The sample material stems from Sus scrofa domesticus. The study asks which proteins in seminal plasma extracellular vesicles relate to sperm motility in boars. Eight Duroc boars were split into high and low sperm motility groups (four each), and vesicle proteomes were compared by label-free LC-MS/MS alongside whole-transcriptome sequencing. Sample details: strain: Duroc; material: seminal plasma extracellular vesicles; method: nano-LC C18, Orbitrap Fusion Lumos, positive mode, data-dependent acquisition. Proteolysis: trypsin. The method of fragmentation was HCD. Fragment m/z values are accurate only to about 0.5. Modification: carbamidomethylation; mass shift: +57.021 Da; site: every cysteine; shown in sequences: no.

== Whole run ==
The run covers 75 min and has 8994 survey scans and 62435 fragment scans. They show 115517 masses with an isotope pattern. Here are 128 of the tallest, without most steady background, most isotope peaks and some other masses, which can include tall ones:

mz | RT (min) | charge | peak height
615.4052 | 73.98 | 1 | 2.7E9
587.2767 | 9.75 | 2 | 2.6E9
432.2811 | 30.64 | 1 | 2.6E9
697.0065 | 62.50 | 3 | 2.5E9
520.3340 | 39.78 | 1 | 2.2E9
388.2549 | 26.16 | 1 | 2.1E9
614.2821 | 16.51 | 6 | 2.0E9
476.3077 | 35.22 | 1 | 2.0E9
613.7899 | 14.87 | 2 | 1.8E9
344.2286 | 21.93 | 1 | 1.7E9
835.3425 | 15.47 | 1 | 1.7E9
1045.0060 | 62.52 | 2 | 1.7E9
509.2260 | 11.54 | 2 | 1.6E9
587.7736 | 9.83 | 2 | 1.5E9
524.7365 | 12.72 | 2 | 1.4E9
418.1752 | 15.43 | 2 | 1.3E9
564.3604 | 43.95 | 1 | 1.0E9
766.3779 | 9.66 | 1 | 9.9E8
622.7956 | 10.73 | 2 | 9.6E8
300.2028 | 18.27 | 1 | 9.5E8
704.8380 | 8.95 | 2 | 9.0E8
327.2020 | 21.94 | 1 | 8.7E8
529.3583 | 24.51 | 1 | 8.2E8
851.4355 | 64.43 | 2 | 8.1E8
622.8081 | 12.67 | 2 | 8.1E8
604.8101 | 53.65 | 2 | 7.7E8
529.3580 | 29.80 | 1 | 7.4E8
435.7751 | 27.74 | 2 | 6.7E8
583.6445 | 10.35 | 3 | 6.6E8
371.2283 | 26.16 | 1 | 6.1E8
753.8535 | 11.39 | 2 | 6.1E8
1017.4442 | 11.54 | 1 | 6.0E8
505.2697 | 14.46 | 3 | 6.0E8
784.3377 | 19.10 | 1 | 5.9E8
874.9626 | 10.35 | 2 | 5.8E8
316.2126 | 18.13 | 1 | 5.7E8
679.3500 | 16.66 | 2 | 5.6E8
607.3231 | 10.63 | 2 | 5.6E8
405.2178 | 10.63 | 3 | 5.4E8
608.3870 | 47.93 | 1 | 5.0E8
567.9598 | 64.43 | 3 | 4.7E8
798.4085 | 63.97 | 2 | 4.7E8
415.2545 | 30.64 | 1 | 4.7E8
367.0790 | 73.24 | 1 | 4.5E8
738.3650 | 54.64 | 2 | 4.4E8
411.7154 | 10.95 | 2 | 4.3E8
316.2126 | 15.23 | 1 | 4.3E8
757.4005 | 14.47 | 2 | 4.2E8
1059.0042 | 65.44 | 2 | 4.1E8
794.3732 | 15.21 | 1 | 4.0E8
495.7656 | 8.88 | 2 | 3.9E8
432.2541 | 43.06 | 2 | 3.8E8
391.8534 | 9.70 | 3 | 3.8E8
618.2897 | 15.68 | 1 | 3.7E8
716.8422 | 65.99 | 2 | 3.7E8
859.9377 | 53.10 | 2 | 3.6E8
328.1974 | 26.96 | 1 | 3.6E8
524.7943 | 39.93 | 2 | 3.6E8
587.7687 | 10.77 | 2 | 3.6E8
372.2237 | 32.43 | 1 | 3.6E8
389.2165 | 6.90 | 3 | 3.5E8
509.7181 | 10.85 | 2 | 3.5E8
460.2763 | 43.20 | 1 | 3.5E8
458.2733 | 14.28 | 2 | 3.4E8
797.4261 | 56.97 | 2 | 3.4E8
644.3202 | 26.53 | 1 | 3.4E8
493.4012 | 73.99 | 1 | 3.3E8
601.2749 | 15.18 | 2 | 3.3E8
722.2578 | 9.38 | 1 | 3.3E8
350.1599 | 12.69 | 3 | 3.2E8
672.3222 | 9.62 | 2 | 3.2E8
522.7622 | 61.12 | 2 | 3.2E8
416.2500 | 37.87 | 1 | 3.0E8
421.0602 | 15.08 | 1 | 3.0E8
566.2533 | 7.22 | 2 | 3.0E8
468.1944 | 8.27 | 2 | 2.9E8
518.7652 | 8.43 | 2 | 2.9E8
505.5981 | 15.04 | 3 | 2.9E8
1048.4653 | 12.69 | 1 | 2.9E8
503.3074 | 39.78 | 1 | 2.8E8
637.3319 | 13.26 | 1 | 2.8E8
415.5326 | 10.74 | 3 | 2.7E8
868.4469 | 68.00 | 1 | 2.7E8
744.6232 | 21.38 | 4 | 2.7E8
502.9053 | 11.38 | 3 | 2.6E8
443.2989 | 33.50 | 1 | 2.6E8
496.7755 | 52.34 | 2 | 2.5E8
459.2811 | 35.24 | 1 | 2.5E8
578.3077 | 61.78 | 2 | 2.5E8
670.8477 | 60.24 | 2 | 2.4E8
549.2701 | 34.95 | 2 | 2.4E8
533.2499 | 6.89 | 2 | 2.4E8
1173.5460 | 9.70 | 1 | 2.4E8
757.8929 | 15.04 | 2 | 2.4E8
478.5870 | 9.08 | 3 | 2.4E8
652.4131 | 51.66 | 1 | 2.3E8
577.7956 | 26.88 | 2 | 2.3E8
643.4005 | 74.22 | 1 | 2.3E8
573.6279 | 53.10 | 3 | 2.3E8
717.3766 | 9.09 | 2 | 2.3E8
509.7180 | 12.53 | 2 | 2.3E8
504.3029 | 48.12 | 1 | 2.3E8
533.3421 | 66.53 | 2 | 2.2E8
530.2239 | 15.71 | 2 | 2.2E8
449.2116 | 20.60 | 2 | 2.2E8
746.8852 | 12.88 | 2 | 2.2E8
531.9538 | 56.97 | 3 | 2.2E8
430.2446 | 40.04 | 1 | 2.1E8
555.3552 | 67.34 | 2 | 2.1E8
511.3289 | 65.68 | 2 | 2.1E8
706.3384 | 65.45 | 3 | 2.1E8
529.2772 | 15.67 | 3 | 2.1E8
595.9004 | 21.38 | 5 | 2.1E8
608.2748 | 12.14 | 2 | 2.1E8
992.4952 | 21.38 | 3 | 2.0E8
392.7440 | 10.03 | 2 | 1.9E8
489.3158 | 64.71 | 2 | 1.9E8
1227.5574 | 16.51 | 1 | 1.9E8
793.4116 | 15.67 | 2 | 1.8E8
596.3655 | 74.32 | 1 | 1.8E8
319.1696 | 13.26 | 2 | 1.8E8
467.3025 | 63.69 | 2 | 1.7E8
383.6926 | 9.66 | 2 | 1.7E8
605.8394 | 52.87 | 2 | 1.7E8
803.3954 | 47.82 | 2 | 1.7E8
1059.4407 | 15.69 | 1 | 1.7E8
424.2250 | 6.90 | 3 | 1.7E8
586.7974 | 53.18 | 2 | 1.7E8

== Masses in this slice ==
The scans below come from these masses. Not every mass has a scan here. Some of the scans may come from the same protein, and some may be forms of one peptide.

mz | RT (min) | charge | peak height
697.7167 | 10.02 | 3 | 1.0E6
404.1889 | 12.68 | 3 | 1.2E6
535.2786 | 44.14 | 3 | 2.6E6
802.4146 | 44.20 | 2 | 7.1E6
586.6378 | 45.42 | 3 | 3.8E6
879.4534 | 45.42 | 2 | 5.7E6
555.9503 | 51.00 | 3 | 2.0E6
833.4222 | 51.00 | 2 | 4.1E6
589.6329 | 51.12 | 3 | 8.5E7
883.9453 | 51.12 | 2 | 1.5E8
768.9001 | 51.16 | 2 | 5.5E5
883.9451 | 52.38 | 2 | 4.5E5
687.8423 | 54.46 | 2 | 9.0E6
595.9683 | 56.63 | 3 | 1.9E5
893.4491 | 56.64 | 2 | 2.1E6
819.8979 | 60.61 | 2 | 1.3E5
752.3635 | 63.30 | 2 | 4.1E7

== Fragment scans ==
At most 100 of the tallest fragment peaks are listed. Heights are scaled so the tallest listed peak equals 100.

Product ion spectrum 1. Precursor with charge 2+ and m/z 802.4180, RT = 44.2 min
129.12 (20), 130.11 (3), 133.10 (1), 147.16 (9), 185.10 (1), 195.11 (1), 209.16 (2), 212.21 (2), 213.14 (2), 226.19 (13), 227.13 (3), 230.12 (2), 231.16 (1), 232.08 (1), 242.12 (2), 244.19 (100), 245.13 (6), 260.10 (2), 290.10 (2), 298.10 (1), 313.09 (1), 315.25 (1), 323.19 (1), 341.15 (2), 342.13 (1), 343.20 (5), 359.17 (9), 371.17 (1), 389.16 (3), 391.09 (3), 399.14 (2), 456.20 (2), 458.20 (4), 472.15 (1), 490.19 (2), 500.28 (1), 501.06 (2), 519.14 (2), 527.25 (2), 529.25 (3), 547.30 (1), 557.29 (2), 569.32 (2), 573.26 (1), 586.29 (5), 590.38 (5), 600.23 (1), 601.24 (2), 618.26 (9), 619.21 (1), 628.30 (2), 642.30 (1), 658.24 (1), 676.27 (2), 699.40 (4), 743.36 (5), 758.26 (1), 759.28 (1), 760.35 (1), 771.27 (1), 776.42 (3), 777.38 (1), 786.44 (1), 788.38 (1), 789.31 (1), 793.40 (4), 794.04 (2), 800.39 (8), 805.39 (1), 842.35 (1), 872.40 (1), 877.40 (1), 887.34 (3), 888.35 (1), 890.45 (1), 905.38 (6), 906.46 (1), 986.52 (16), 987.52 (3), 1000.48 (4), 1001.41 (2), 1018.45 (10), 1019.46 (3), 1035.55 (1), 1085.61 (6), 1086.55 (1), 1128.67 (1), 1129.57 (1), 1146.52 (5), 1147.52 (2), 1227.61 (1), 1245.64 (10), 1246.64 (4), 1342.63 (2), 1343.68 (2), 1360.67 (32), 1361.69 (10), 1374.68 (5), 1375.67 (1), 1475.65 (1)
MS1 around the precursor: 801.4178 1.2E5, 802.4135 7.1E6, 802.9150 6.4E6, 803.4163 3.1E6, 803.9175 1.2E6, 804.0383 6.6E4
What it could be:
#1 KTECVWTLQVDPK - 90%
Protein: Major seminal plasma glycoprotein PSP-I (P35495)
What each peak is: 129.12 y1-H2O | 147.16 y1 | 226.19 y2-H2O | 230.12 b2 | 244.19 y2 | 359.17 y3 or b3 | 458.20 y4 | 519.14 b4 | 586.29 y5 | 590.38 a5 | 618.26 b5 | 619.21 b5 iso1 | 699.40 y6 | 776.42 a6 | 793.40 precursor-H2O++ | 800.39 y7 | 887.34 b7-H2O | 905.38 b7 | 906.46 b7 iso1 | 986.52 y8 | 987.52 y8 iso1 | 1000.48 b8-H2O | 1018.45 b8 | 1019.46 b8 iso1 | 1085.61 y9 | 1086.55 y9 iso1 | 1146.52 b9 | 1147.52 b9 iso1 | 1245.64 y10 or b10 | 1342.63 b11-H2O | 1343.68 b11-NH3 | 1360.67 b11 | 1361.69 b11 iso1 | 1374.68 y11 | 1375.67 y11 iso1

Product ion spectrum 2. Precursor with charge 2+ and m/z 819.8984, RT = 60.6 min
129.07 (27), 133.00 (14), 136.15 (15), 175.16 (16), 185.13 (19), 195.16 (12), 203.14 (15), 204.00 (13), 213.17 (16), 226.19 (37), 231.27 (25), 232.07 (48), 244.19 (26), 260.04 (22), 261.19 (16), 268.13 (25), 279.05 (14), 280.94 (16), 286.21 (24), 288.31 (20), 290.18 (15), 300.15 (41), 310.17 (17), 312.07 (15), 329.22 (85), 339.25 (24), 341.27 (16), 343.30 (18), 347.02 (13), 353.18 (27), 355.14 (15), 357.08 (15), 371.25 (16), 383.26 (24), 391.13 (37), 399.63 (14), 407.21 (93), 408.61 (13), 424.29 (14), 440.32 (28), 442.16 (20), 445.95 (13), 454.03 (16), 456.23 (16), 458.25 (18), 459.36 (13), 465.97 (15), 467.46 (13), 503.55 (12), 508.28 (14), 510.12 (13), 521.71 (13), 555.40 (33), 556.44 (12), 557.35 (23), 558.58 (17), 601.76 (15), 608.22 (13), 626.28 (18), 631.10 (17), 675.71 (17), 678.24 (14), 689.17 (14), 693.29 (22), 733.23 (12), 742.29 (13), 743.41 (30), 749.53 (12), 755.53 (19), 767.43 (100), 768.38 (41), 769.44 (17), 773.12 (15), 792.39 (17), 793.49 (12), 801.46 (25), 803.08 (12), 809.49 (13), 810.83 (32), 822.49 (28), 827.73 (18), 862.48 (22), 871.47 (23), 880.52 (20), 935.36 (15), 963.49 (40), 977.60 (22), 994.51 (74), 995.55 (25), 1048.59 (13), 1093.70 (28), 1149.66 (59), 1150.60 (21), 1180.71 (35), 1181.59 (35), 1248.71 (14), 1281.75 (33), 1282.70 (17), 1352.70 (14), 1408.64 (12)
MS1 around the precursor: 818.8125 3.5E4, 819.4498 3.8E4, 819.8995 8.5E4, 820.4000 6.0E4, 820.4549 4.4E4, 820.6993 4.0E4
What it could be:
#1 TECVWTLQVDPKY - 90%
Protein: Major seminal plasma glycoprotein PSP-I (P35495)
What each peak is: 136.15 imm. Y | 203.14 a2 | 213.17 b2-H2O | 231.27 b2 | 310.17 y2 | 391.13 b3 | 407.21 y3 | 749.53 y6 | 810.83 precursor-H2O++ | 862.48 y7 | 963.49 y8 | 1149.66 y9 | 1150.60 y9 iso1 | 1248.71 y10 | 1408.64 y11

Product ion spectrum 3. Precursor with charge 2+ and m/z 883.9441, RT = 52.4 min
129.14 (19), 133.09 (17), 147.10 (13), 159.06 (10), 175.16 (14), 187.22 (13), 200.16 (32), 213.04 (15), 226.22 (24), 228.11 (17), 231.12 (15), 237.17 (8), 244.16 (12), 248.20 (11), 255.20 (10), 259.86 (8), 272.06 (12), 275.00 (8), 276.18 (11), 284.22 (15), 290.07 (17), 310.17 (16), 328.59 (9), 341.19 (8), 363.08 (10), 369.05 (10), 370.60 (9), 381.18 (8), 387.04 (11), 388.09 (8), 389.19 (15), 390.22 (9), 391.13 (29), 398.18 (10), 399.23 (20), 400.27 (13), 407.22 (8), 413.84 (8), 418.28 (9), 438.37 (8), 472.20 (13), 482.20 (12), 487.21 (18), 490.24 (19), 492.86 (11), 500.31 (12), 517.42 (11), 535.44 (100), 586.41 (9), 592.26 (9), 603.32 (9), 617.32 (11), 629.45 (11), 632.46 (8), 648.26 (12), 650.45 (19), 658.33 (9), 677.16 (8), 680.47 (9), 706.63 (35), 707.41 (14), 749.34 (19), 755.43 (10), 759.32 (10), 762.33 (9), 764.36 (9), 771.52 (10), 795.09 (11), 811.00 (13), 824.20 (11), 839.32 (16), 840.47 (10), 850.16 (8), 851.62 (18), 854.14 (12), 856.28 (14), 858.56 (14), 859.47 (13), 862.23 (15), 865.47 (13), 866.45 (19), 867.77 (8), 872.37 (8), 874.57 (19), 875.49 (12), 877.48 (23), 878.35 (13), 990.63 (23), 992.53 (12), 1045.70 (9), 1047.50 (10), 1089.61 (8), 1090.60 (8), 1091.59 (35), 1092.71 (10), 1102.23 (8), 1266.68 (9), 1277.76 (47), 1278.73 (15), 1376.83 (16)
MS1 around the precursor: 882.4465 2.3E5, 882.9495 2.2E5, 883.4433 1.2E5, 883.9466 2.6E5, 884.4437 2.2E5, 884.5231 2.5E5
Compared with scan 2, this peptide measures about 128.09 Da heavier. Recurring here: scan 2's b2 and b3. Shifted by that mass: scan 2's y2 to 438.37 (y3 here), y3 to 535.44 (y4 here), y6 to 877.48 (y7 here), y7 to 990.63 (y8 here), y8 to 1091.59 (y9 here).
What it could be:
#1 TECVWTLQVDPKYK - 99%
Protein: Major seminal plasma glycoprotein PSP-I (P35495)
What each peak is: 129.14 y1-H2O | 147.10 y1 | 159.06 imm. W | 213.04 b2-H2O | 231.12 b2 | 310.17 y2 | 363.08 a3 | 391.13 b3 | 438.37 y3 | 472.20 b4-H2O | 490.24 b4 | 535.44 y4 | 648.26 a5 | 650.45 y5 | 658.33 b5-H2O | 749.34 a6 or y6 | 759.32 b6-H2O | 877.48 y7 | 878.35 y7 iso1 | 990.63 y8 | 1089.61 a9 | 1091.59 y9 | 1092.71 y9 iso1 | 1277.76 y10 | 1278.73 y10 iso1 | 1376.83 y11

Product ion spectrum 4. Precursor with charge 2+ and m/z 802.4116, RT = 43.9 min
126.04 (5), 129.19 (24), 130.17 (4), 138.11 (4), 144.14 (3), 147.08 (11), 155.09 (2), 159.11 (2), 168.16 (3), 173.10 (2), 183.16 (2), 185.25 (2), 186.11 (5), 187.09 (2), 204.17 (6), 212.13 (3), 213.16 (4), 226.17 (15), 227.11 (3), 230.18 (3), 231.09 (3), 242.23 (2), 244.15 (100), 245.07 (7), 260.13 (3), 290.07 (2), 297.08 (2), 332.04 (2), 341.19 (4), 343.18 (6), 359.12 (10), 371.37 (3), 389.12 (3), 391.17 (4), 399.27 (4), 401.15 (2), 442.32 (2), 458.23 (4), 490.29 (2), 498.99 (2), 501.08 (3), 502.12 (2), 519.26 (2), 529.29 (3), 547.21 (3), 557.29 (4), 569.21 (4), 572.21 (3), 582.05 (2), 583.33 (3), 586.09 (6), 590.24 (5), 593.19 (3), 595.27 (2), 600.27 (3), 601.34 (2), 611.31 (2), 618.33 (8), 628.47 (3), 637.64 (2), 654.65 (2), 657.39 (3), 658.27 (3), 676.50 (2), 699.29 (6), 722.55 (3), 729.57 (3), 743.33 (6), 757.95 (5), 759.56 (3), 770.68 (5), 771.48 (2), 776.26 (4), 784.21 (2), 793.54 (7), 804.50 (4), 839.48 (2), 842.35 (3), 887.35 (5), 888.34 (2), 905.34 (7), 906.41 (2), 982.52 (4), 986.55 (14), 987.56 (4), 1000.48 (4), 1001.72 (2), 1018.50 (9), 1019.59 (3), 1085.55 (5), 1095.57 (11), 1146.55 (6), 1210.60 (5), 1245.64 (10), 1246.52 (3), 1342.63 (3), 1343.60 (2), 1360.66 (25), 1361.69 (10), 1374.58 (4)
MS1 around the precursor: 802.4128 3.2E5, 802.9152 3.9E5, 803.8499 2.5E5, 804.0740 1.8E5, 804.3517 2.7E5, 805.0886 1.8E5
Same precursor as scan 1 and at about the same time. The peaks in common include that scan's b11, y1, y2, y4, y6, y8, y9 and y11.
What it could be:
#1 KTECVWTLQVDPK - 99%
Protein: Major seminal plasma glycoprotein PSP-I (P35495)
What each peak is: 129.19 y1-H2O | 147.08 y1 | 159.11 imm. W | 212.13 b2-H2O | 213.16 b2-NH3 | 226.17 y2-H2O | 230.18 b2 | 244.15 y2 | 359.12 y3 or b3 | 458.23 y4 | 519.26 b4 | 590.24 a5 | 600.27 b5-H2O | 618.33 b5 | 699.29 y6 | 804.50 b6 | 887.35 b7-H2O | 905.34 b7 | 906.41 b7 iso1 | 986.55 y8 | 987.56 y8 iso1 | 1000.48 b8-H2O | 1018.50 b8 | 1019.59 b8 iso1 | 1085.55 y9 | 1146.55 b9 | 1245.64 y10 or b10 | 1342.63 b11-H2O | 1360.66 b11 | 1361.69 b11 iso1 | 1374.58 y11

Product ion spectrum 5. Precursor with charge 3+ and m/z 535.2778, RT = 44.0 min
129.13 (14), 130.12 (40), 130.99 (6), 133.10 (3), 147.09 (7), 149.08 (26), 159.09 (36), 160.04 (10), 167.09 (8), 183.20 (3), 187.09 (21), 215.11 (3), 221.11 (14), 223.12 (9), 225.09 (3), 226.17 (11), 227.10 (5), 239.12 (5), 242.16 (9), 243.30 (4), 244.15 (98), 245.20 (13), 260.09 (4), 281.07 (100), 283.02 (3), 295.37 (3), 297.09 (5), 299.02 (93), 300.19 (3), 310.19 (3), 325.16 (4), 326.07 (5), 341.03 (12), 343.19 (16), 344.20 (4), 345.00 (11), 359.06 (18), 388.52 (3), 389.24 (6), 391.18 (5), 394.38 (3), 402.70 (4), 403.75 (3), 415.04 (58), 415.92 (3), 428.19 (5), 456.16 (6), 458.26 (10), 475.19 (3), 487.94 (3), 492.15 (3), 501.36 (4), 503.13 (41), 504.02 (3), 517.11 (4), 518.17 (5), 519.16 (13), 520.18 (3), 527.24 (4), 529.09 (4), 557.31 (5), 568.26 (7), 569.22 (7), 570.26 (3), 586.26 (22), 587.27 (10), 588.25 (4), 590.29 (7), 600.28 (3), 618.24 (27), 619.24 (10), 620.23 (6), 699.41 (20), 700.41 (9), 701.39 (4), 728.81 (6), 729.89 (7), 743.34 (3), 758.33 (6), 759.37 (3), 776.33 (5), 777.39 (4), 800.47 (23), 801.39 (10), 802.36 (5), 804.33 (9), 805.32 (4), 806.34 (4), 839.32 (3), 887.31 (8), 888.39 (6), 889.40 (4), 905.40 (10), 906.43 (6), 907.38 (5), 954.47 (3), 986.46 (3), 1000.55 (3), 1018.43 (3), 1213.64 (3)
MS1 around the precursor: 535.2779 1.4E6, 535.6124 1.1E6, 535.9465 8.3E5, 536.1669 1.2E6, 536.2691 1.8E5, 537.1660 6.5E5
The same neutral mass as scan 4, at another charge and at about the same time. Shared peaks include that scan's b6, b7, b8, y1, y2, y4, y6 and y8.
What it could be:
#1 KTECVWTLQVDPK - 98%
Protein: Major seminal plasma glycoprotein PSP-I (P35495)
What each peak is: 129.13 y1-H2O | 130.12 y1-NH3 | 147.09 y1 | 159.09 imm. W | 226.17 y2-H2O | 244.15 y2 | 359.06 y3 or b3 | 402.70 b6++ | 458.26 y4 | 519.16 b4 | 520.18 b4 iso1 | 568.26 y5-H2O | 586.26 y5 | 587.27 y5 iso1 | 600.28 b5-H2O | 618.24 b5 | 619.24 b5 iso1 | 699.41 y6 | 700.41 y6 iso1 | 800.47 y7 | 801.39 y7 iso1 | 804.33 b6 | 805.32 b6 iso1 | 887.31 b7-H2O | 905.40 b7 | 906.43 b7 iso1 | 986.46 y8 | 1018.43 b8

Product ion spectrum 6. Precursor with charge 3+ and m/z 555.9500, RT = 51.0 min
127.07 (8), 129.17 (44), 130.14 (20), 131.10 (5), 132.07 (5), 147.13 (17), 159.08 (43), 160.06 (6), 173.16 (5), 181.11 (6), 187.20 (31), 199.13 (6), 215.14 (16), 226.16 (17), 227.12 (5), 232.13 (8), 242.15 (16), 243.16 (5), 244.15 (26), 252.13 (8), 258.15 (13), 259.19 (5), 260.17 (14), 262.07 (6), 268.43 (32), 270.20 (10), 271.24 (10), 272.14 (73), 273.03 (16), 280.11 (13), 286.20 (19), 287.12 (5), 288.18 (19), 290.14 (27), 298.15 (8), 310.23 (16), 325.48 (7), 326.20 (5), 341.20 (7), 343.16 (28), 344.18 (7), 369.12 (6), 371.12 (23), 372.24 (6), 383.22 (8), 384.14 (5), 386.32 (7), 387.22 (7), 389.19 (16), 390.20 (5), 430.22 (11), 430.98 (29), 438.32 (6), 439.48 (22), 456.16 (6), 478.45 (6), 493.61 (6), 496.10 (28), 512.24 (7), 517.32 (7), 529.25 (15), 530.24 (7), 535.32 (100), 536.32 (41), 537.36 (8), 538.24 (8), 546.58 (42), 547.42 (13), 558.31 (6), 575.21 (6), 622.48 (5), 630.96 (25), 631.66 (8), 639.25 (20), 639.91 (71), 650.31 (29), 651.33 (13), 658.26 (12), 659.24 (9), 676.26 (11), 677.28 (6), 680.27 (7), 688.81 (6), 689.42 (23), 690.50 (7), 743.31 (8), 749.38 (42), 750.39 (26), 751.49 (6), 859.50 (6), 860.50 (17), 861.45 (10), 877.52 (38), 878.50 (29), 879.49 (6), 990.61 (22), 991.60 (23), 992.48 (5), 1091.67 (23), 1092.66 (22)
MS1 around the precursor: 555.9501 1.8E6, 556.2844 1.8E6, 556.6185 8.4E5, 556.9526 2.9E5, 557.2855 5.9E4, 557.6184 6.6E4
Against scan 3, this peptide measures about 101.05 Da lighter. Shared peaks include that scan's y1, y2, y3, y4, y5, y7, y8 and y9. Shifted by that mass: that scan's b3 to 290.14 (b2 here), b4 to 389.19 (b3 here).
What it could be:
#1 ECVWTLQVDPKYK - 99%
Protein: Major seminal plasma glycoprotein PSP-I (P35495)
What each peak is: 129.17 y1-H2O | 147.13 y1 | 159.08 imm. W | 262.07 a2 | 268.43 y4++ | 272.14 b2-H2O | 290.14 b2 | 310.23 y2 | 371.12 b3-H2O | 372.24 b3-H2O iso1 | 389.19 b3 | 390.20 b3 iso1 | 438.32 y3 | 439.48 y7++ | 496.10 y8++ | 517.32 y4-H2O | 535.32 y4 | 536.32 y4 iso1 | 546.58 y9++ | 575.21 b4 | 639.25 y10++ | 650.31 y5 | 651.33 y5 iso1 | 658.26 b5-H2O | 676.26 b5 | 677.28 b5 iso1 | 749.38 y6 | 750.39 y6 iso1 | 859.50 y7-H2O | 860.50 y7-NH3 | 861.45 y7-NH3 iso1 | 877.52 y7 | 990.61 y8 | 1091.67 y9

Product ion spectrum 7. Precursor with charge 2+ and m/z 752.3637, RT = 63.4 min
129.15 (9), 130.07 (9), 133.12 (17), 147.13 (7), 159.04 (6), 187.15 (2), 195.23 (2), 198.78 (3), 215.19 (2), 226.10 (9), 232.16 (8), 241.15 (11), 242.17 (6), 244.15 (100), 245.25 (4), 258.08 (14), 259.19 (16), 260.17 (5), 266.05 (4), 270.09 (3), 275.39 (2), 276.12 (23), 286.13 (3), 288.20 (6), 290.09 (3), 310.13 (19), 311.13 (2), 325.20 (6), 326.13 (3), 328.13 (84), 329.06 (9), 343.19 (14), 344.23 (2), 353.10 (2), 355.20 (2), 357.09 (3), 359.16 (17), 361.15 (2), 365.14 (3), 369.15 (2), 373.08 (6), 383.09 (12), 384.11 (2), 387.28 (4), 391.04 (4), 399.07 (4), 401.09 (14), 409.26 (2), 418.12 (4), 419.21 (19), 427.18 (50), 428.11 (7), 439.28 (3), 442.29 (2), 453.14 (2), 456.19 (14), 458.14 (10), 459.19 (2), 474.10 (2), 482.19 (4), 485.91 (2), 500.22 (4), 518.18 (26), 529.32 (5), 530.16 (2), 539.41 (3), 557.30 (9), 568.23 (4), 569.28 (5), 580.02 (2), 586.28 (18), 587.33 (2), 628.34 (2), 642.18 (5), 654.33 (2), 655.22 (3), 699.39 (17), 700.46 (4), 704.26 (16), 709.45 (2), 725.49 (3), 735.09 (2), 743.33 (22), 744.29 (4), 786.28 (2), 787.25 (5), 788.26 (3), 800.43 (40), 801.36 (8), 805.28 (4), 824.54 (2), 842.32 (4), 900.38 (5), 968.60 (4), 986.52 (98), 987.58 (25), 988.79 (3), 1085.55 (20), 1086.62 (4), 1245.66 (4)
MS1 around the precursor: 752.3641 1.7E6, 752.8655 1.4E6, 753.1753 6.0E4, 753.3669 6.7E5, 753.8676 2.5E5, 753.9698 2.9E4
Relative to scan 4, the neutral mass is about 100.10 Da lighter. Recurring here: that scan's y1, y2, y4, y6, y8 and y9. Shifted by that mass: that scan's b2 to 130.07 (b1 here), b4 to 419.21 (b3 here), b5 to 518.18 (b4 here), b6 to 704.26 (b5 here), b7 to 805.28 (b6 here).
What it could be:
#1 (fo)-TECVWTLQVDPK - 85%
#2 something unlisted - 15%
Protein: Major seminal plasma glycoprotein PSP-I (P35495)
What each peak is: 129.15 y1-H2O | 130.07 b1 | 147.13 y1 | 159.04 imm. W | 226.10 y2-H2O | 241.15 b2-H2O | 244.15 y2 | 259.19 b2 | 359.16 y3 | 391.04 a3 | 401.09 b3-H2O | 419.21 b3 | 458.14 y4 | 459.19 y4 iso1 | 500.22 b4-H2O | 518.18 b4 | 569.28 y5-NH3 | 586.28 y5 | 587.33 y5 iso1 | 699.39 y6 | 700.46 y6 iso1 | 704.26 b5 | 743.33 precursor-H2O++ | 787.25 b6-H2O | 788.26 b6-H2O iso1 | 800.43 y7 | 801.36 y7 iso1 | 805.28 b6 | 900.38 b7-H2O | 968.60 y8-H2O | 986.52 y8 | 987.58 y8 iso1 | 1085.55 y9 | 1086.62 y9 iso1 | 1245.66 y10

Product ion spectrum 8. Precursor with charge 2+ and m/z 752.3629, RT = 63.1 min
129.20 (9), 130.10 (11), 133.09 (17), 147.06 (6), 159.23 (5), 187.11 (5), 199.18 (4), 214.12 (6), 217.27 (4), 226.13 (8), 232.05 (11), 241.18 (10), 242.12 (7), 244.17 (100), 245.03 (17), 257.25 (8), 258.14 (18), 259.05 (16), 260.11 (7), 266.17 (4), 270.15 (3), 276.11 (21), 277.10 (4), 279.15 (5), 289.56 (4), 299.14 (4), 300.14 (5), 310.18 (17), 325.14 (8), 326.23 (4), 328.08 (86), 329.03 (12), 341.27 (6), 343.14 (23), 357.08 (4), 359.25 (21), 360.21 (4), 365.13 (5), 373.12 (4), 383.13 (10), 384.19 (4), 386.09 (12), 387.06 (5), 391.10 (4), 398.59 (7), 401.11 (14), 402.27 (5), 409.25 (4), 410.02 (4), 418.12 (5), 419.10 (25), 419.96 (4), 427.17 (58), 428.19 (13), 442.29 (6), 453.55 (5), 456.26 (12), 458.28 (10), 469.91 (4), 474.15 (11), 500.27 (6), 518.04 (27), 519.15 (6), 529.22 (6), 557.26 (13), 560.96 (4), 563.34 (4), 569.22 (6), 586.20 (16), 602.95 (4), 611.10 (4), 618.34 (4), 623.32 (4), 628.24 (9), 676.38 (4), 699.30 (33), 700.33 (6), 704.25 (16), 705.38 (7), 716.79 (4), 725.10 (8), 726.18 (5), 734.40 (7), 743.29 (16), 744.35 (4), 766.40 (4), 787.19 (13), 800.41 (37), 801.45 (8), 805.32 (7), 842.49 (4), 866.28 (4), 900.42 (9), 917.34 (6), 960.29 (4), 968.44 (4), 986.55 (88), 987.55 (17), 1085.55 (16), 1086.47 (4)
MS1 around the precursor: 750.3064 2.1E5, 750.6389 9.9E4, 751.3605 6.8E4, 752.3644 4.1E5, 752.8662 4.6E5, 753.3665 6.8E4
Same precursor as scan 7 and at about the same time. Shared peaks include scan 7's y2, y3, y4, y5, y6, y7, y8 and y9.
What it could be:
#1 (fo)-TECVWTLQVDPK - 80%
#2 T(fo)ECVWTLQVDPK - 10%
Too few site-determining ions to place the modification firmly.
Protein: Major seminal plasma glycoprotein PSP-I (P35495)
What each peak is under the best match: 130.10 b1 or y1-NH3 | 147.06 y1 | 226.13 y2-H2O | 241.18 b2-H2O | 244.17 y2 | 259.05 b2 | 359.25 y3 | 360.21 y3 iso1 | 391.10 a3 | 401.11 b3-H2O | 402.27 b3-H2O iso1 | 419.10 b3 | 419.96 b3 iso1 | 458.28 y4 | 518.04 b4 | 519.15 b4 iso1 | 569.22 y5-NH3 | 586.20 y5 | 623.32 y10++ | 699.30 y6 | 700.33 y6 iso1 | 704.25 b5 | 705.38 b5 iso1 | 743.29 precursor-H2O++ | 787.19 b6-H2O | 800.41 y7 | 801.45 y7 iso1 | 805.32 b6 | 900.42 b7-H2O | 968.44 y8-H2O | 986.55 y8 | 987.55 y8 iso1 | 1085.55 y9 | 1086.47 y9 iso1

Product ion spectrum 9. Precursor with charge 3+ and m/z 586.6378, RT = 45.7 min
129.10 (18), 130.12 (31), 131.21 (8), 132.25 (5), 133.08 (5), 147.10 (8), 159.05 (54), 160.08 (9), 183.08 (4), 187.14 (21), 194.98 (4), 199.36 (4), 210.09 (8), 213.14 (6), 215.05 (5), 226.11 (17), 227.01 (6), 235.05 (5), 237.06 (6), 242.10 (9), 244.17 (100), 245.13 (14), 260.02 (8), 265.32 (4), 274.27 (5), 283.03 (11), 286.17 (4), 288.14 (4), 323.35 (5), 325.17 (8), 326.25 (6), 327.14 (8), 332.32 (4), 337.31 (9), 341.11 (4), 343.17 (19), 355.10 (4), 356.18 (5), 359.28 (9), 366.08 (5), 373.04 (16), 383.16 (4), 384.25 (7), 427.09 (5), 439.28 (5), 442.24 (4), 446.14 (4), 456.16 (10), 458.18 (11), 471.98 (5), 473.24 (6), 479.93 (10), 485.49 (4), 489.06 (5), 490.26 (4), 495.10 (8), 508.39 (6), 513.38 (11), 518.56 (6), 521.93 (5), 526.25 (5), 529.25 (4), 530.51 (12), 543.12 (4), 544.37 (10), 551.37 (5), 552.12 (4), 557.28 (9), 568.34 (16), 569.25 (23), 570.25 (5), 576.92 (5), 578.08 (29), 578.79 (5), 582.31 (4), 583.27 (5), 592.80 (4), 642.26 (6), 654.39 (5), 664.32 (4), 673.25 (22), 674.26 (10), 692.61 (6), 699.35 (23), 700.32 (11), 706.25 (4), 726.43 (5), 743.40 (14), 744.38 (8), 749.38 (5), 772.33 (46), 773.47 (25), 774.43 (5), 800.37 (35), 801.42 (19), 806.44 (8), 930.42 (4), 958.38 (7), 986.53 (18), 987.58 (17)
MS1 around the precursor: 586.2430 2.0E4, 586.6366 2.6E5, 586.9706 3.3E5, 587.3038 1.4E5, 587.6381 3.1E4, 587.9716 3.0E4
Compared with scan 1, the neutral mass is about 154.07 Da heavier. Shared peaks include scan 1's y1, y2, y4, y6, y7 and y8. Moved by the same mass: that scan's b2 to 384.25 (b4 here), b4 to 673.25 (b6 here), b5 to 772.33 (b7 here).
What it could be:
#1 GPKTECVWTLQVDPK - 99%
Protein: Major seminal plasma glycoprotein PSP-I (P35495)
What each peak is: 129.10 y1-H2O | 130.12 y1-NH3 | 147.10 y1 | 159.05 imm. W | 226.11 y2-H2O | 244.17 y2 | 283.03 b3 | 337.31 b6++ | 359.28 y3 | 384.25 b4 | 458.18 y4 | 479.93 b8++ | 530.51 b9++ | 569.25 y5-NH3 | 570.25 y5-NH3 iso1 | 673.25 b6 | 674.26 b6 iso1 | 699.35 y6 | 772.33 b7 | 773.47 b7 iso1 | 800.37 y7 | 801.42 y7 iso1 | 806.44 b14++ | 958.38 b8 | 986.53 y8

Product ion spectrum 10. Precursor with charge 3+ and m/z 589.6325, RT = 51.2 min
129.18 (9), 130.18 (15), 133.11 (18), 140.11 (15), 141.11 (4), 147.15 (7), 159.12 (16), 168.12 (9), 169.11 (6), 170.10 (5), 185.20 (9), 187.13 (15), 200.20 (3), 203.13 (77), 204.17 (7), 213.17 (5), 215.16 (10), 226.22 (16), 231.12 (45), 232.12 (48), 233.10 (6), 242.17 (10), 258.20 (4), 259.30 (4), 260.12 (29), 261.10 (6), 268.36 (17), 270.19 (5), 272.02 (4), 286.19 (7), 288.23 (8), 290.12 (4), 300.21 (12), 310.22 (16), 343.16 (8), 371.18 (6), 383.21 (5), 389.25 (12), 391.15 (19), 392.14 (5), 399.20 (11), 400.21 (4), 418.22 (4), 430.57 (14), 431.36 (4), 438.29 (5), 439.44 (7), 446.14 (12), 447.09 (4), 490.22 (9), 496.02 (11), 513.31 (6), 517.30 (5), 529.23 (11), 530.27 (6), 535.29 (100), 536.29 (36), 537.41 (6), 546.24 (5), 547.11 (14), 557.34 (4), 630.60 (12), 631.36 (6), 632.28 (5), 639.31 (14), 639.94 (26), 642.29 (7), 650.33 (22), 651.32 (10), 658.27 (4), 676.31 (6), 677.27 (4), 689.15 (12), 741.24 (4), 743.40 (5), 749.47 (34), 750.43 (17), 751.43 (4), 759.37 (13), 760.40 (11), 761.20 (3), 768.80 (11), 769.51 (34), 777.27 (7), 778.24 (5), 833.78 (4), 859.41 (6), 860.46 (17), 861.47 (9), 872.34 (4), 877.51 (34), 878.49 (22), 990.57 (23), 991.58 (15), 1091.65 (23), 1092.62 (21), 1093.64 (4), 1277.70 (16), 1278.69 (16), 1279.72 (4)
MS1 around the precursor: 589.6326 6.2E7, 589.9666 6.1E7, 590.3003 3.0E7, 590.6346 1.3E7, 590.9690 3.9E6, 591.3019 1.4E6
Same neutral mass as scan 3, in a different charge state. Shared peaks include scan 3's y2, y3, y4, y5, y7, y8, y9 and y10.
What it could be:
#1 TECVWTLQVDPKYK - 99%
Protein: Major seminal plasma glycoprotein PSP-I (P35495)
What each peak is: 129.18 y1-H2O | 130.18 y1-NH3 | 147.15 y1 | 159.12 imm. W | 203.13 a2 | 213.17 b2-H2O | 231.12 b2 | 268.36 y4++ | 310.22 y2 | 391.15 b3 | 392.14 b3 iso1 | 438.29 y3 | 439.44 y7++ | 490.22 b4 | 496.02 y8++ | 517.30 y4-H2O | 535.29 y4 | 536.29 y4 iso1 | 546.24 y9++ | 639.31 y10++ | 650.33 y5 | 651.32 y5 iso1 | 658.27 b5-H2O | 676.31 b5 | 689.15 y11++ | 749.47 y6 | 750.43 y6 iso1 | 759.37 b6-H2O | 768.80 y12++ | 777.27 b6 | 778.24 b6 iso1 | 860.46 y7-NH3 | 861.47 y7-NH3 iso1 | 877.51 y7 | 878.49 y7 iso1 | 990.57 y8 | 991.58 y8 iso1 | 1091.65 y9 | 1277.70 y10

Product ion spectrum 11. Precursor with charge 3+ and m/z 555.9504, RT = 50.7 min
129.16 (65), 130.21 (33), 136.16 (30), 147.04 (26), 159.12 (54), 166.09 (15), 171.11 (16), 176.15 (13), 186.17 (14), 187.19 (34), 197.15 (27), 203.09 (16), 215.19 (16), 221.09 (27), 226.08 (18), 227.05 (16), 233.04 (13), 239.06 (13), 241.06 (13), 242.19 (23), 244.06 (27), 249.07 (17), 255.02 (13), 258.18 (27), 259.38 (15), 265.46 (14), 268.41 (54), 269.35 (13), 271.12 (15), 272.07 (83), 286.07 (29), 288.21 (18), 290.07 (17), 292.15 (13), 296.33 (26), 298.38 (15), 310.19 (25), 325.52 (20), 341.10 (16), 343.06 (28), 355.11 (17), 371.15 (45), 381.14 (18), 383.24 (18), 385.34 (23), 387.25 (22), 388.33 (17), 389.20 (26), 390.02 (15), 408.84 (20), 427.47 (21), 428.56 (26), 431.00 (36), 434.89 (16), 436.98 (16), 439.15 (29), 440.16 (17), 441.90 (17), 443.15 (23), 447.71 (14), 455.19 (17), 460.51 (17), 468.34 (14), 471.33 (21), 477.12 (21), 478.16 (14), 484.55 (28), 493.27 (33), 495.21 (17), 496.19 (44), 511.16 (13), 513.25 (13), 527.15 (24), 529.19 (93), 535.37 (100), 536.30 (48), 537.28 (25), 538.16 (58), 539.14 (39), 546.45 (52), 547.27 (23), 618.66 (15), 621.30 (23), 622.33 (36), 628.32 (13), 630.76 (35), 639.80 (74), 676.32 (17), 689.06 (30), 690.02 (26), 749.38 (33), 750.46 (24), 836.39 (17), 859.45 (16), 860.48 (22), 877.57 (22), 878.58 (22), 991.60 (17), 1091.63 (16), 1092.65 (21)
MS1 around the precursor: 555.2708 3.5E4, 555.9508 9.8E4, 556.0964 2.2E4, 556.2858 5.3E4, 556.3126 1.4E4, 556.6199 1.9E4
The same precursor as scan 6 and at about the same time. The peaks in common include scan 6's y4, y4++, y6, y7, y7++, y8++, y9 and y9++.
What it could be:
#1 ECVWTLQVDPKYK - 99%
Protein: Major seminal plasma glycoprotein PSP-I (P35495)
What each peak is: 129.16 y1-H2O | 136.16 imm. Y | 147.04 y1 | 159.12 imm. W | 268.41 y4++ | 272.07 b2-H2O | 290.07 b2 | 292.15 y2-H2O | 310.19 y2 | 371.15 b3-H2O | 389.20 b3 | 439.15 y7++ | 496.19 y8++ | 535.37 y4 | 536.30 y4 iso1 | 546.45 y9++ | 639.80 y10++ | 676.32 b5 | 689.06 y11++ | 749.38 y6 | 877.57 y7 | 1091.63 y9

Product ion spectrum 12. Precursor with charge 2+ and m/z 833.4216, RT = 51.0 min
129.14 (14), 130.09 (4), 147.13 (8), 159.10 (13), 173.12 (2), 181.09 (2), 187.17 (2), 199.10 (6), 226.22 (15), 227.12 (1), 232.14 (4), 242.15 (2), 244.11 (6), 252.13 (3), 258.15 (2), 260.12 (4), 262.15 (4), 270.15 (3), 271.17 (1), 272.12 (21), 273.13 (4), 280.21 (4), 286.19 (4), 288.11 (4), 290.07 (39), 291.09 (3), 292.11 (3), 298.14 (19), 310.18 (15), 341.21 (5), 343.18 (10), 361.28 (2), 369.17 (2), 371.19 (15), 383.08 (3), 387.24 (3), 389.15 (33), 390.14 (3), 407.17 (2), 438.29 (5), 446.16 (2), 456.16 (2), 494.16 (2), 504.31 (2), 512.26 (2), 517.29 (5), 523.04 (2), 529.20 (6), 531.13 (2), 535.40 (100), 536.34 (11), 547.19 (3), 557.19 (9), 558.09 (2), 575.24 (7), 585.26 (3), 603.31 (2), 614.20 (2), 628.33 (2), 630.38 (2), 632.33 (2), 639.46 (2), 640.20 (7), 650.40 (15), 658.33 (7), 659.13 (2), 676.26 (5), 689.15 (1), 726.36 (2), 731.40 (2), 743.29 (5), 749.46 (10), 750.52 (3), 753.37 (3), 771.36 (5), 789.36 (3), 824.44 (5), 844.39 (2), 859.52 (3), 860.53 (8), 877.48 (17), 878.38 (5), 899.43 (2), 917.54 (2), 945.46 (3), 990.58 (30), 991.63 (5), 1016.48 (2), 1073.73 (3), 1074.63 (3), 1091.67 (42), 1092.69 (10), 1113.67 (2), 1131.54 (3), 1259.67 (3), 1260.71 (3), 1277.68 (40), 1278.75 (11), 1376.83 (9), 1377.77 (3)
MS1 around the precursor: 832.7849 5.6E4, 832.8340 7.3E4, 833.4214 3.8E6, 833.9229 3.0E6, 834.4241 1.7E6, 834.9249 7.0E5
The same neutral mass as scan 6, in a different charge state and at about the same time. The peaks in common include scan 6's y3, y4, y5, y6, y7, y8, y9 and y10++.
What it could be:
#1 ECVWTLQVDPKYK - 99%
Protein: Major seminal plasma glycoprotein PSP-I (P35495)
What each peak is: 129.14 y1-H2O | 147.13 y1 | 159.10 imm. W | 262.15 a2 | 272.12 b2-H2O | 290.07 b2 | 292.11 y2-H2O | 310.18 y2 | 371.19 b3-H2O | 389.15 b3 | 390.14 b3 iso1 | 438.29 y3 | 517.29 y4-H2O | 535.40 y4 | 536.34 y4 iso1 | 547.19 a4 | 557.19 b4-H2O | 558.09 b4-H2O iso1 | 575.24 b4 | 632.33 y5-H2O | 639.46 y10++ | 650.40 y5 | 658.33 b5-H2O | 659.13 b5-H2O iso1 | 676.26 b5 | 731.40 y6-H2O | 749.46 y6 | 750.52 y6 iso1 | 771.36 b6-H2O | 789.36 b6 | 824.44 precursor-H2O++ | 859.52 y7-H2O | 860.53 y7-NH3 | 877.48 y7 | 878.38 y7 iso1 | 899.43 b7-H2O | 990.58 y8 | 991.63 y8 iso1 | 1016.48 b8 | 1074.63 y9-NH3 | 1091.67 y9 | 1092.69 y9 iso1 | 1131.54 b9 | 1259.67 y10-H2O | 1260.71 y10-NH3 | 1277.68 y10 | 1278.75 y10 iso1 | 1376.83 y11 | 1377.77 y11 iso1

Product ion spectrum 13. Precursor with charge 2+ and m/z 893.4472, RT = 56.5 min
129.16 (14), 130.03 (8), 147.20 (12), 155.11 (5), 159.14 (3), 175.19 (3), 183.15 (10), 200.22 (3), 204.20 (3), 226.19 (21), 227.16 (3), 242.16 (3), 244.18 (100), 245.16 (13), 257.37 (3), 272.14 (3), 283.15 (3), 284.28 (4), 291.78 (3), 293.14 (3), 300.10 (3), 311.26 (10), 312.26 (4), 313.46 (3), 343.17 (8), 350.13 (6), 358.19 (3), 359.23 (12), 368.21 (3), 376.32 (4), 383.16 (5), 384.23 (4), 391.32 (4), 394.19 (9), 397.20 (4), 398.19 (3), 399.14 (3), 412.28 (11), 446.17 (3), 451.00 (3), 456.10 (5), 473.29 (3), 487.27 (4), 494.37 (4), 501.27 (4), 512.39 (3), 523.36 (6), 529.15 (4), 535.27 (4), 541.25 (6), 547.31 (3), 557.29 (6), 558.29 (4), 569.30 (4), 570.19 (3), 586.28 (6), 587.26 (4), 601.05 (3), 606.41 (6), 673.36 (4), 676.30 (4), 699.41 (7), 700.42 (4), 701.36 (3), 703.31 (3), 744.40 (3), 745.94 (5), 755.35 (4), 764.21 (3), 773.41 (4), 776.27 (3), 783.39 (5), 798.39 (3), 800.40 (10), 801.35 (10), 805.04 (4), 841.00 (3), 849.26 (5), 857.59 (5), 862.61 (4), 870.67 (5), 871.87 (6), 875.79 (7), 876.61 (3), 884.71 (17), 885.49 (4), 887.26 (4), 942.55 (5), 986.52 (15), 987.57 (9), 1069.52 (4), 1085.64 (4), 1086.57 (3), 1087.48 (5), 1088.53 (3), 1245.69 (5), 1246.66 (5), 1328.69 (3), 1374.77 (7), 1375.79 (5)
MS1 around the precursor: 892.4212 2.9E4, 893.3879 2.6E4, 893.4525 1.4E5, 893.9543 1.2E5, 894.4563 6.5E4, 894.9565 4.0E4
Compared with scan 9, the neutral mass is about 27.99 Da heavier. The peaks in common include scan 9's y1, y2, y3 and y6. Shifted by that mass: scan 9's b3 to 311.26, b4 to 412.28, b6 to 701.36.
What it could be:
#1 (fo)-GPKTECVWTLQVDPK - 65%
#2 GPK(fo)TECVWTLQVDPK - 20%
Too few site-determining ions to place the modification firmly.
Protein: Major seminal plasma glycoprotein PSP-I (P35495)
What each peak is under the best match: 129.16 y1-H2O | 147.20 y1 | 155.11 a2 | 159.14 imm. W | 183.15 b2 | 226.19 y2-H2O | 244.18 y2 | 283.15 a3 | 293.14 b3-H2O | 311.26 b3 | 359.23 y3 | 394.19 b4-H2O | 412.28 b4 | 523.36 b5-H2O | 541.25 b5 | 569.30 y5-NH3 | 586.28 y5 | 673.36 a6 | 699.41 y6 | 701.36 b6 | 800.40 b7 or y7 | 884.71 precursor-H2O++ | 986.52 y8 or b8 | 1069.52 b9-H2O | 1085.64 y9 | 1086.57 y9 iso1 | 1087.48 b9 | 1088.53 b9 iso1 | 1245.69 y10 | 1328.69 b11 | 1374.77 y11 | 1375.79 y11 iso1

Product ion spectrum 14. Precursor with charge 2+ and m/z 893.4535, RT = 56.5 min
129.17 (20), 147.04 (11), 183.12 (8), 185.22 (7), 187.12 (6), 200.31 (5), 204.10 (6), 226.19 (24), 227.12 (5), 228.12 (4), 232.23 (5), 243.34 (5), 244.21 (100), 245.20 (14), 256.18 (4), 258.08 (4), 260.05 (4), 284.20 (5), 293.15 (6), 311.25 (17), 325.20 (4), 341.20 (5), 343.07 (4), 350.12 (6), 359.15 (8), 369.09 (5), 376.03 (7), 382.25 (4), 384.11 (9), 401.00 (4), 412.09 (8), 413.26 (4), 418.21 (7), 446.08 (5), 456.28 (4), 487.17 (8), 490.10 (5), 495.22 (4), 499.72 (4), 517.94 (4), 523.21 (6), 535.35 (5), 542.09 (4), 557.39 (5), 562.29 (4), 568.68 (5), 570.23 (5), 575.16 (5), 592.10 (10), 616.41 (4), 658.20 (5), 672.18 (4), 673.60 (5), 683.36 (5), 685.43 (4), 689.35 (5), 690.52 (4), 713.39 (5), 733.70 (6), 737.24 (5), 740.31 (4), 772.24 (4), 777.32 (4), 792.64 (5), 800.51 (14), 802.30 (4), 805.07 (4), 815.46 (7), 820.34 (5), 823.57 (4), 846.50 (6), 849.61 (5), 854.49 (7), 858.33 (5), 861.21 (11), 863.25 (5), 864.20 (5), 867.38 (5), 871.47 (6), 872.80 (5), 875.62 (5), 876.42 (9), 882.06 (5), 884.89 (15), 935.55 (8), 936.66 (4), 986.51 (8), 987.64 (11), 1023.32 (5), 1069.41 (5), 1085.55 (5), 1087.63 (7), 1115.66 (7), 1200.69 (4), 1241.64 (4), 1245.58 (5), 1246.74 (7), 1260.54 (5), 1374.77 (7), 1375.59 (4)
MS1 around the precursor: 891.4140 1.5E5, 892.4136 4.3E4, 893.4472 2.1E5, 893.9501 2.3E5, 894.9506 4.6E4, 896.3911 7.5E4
Against scan 9, the neutral mass is about 28.00 Da heavier. Shared peaks include scan 9's y1, y2, y3 and y7. Moved by the same mass: that scan's b3 to 311.25.
What it could be:
#1 (fo)-GPKTECVWTLQVDPK - 85%
#2 something unlisted - 15%
Protein: Major seminal plasma glycoprotein PSP-I (P35495)
What each peak is: 129.17 y1-H2O | 147.04 y1 | 183.12 b2 | 226.19 y2-H2O | 244.21 y2 | 293.15 b3-H2O | 311.25 b3 | 341.20 y3-H2O | 359.15 y3 | 384.11 a4 | 523.21 b5-H2O | 683.36 b6-H2O | 800.51 y7 | 986.51 b8 or y8 | 1085.55 y9 | 1087.63 b9 | 1200.69 b10 | 1245.58 y10 | 1374.77 y11 | 1375.59 y11 iso1

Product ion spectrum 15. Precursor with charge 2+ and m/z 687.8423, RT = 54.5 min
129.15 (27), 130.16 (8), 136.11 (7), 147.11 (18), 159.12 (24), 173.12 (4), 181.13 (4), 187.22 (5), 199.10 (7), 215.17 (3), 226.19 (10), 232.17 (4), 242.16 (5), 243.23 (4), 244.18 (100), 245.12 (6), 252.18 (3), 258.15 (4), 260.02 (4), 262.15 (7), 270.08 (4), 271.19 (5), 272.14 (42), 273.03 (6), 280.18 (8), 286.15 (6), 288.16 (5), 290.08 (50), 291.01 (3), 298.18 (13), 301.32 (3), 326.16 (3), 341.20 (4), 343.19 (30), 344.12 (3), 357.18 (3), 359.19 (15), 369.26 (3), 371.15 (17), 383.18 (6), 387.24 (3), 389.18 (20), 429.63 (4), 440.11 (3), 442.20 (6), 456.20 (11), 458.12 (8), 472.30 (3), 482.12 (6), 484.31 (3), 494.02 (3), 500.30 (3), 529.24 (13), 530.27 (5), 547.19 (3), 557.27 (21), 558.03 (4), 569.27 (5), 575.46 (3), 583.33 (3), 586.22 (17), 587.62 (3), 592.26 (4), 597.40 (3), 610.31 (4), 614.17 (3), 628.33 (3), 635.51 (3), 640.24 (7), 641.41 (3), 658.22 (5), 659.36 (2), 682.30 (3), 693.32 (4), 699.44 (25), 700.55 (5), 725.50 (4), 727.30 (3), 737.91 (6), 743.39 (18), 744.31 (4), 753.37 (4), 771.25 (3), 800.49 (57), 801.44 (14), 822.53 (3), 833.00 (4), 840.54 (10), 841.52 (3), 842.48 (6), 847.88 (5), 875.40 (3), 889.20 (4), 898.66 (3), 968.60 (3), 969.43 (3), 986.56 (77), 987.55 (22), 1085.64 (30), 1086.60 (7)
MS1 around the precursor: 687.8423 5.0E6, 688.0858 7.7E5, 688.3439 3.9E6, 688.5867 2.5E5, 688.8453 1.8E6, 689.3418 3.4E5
Against scan 4, the neutral mass is about 229.14 Da lighter. The peaks in common include scan 4's y1, y2, y6, y8 and y9. Shifted by that mass: that scan's b4 to 290.08 (b2 here), b5 to 389.18 (b3 here).
What it could be:
#1 ECVWTLQVDPK - 99%
Protein: Major seminal plasma glycoprotein PSP-I (P35495)
What each peak is: 129.15 y1-H2O | 147.11 y1 | 159.12 imm. W | 226.19 y2-H2O | 244.18 y2 | 262.15 a2 | 272.14 b2-H2O | 290.08 b2 | 359.19 y3 | 371.15 b3-H2O | 389.18 b3 | 547.19 a4 | 557.27 b4-H2O | 569.27 y5-NH3 | 586.22 y5 | 658.22 b5-H2O | 659.36 b5-H2O iso1 | 699.44 y6 | 700.55 y6 iso1 | 800.49 y7 | 801.44 y7 iso1 | 968.60 y8-H2O | 986.56 y8 | 987.55 y8 iso1 | 1085.64 y9 | 1086.60 y9 iso1

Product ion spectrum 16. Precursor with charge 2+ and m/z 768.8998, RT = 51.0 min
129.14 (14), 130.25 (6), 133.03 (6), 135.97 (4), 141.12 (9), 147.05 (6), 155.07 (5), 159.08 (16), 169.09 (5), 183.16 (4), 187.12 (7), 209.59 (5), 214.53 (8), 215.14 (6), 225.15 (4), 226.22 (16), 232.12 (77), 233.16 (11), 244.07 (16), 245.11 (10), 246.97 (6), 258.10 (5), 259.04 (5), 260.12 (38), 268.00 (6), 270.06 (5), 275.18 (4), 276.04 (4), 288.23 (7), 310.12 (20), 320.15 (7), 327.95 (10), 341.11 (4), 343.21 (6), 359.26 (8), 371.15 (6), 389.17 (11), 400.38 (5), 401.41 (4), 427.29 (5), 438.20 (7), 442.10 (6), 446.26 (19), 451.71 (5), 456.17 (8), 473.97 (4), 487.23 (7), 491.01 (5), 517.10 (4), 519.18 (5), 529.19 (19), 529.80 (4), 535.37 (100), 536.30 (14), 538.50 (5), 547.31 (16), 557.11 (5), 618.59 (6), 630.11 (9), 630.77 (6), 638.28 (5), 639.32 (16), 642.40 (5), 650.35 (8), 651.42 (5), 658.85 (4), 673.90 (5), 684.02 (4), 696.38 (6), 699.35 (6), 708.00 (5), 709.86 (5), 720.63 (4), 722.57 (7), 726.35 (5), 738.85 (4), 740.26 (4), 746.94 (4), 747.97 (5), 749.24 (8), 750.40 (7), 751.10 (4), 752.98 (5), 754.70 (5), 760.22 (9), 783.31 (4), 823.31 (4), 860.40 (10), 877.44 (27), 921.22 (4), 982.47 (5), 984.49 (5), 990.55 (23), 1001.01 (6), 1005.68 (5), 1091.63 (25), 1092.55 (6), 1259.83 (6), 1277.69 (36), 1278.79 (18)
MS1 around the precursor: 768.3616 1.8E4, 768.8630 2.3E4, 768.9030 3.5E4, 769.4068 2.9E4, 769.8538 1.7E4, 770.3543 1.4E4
Compared with scan 6, this peptide measures about 129.04 Da lighter. Recurring here: scan 6's y2, y3, y4, y5, y7, y8, y9 and y10++. Moved by the same mass: that scan's b3 to 260.12 (b2 here), b4 to 446.26 (b3 here), b5 to 547.31 (b4 here).
What it could be:
#1 CVWTLQVDPKYK - 99%
Protein: Major seminal plasma glycoprotein PSP-I (P35495)
What each peak is: 129.14 y1-H2O | 133.03 a1 | 147.05 y1 | 159.08 imm. W | 232.12 a2 | 260.12 b2 | 310.12 y2 | 438.20 y3 | 446.26 b3 | 519.18 a4 | 529.19 b4-H2O | 535.37 y4 | 536.30 y4 iso1 | 547.31 b4 | 639.32 y10++ | 642.40 b5-H2O | 650.35 y5 | 760.22 precursor-H2O++ | 860.40 y7-NH3 | 877.44 y7 | 984.49 b8-H2O | 990.55 y8 | 1091.63 y9 | 1092.55 y9 iso1 | 1277.69 y10 | 1278.79 y10 iso1

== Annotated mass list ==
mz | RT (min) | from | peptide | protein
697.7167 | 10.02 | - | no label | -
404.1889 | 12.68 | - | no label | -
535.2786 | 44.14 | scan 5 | KTECVWTLQVDPK | Major seminal plasma glycoprotein PSP-I (P35495)
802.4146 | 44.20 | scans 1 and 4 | KTECVWTLQVDPK | Major seminal plasma glycoprotein PSP-I (P35495)
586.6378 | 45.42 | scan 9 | GPKTECVWTLQVDPK | Major seminal plasma glycoprotein PSP-I (P35495)
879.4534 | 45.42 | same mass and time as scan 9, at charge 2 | GPKTECVWTLQVDPK | Major seminal plasma glycoprotein PSP-I (P35495)
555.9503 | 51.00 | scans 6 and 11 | ECVWTLQVDPKYK | Major seminal plasma glycoprotein PSP-I (P35495)
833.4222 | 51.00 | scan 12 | ECVWTLQVDPKYK | Major seminal plasma glycoprotein PSP-I (P35495)
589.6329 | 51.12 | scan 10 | TECVWTLQVDPKYK | Major seminal plasma glycoprotein PSP-I (P35495)
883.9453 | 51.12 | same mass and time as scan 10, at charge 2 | TECVWTLQVDPKYK | Major seminal plasma glycoprotein PSP-I (P35495)
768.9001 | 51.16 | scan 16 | CVWTLQVDPKYK | Major seminal plasma glycoprotein PSP-I (P35495)
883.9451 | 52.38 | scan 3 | TECVWTLQVDPKYK | Major seminal plasma glycoprotein PSP-I (P35495)
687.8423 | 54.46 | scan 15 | ECVWTLQVDPK | Major seminal plasma glycoprotein PSP-I (P35495)
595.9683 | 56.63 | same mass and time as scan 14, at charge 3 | (fo)-GPKTECVWTLQVDPK | Major seminal plasma glycoprotein PSP-I (P35495)
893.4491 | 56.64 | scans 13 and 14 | (fo)-GPKTECVWTLQVDPK | Major seminal plasma glycoprotein PSP-I (P35495)
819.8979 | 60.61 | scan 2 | TECVWTLQVDPKY | Major seminal plasma glycoprotein PSP-I (P35495)
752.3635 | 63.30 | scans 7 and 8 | (fo)-TECVWTLQVDPK | Major seminal plasma glycoprotein PSP-I (P35495)

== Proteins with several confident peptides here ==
- Scans 1, 2, 3, 4, 5, 6, 7, 8, 9, 10, 11, 12, 13, 14, 15 and 16: 8 peptides of Major seminal plasma glycoprotein PSP-I (P35495). These scans cover residues 46-62 of its 133 residues.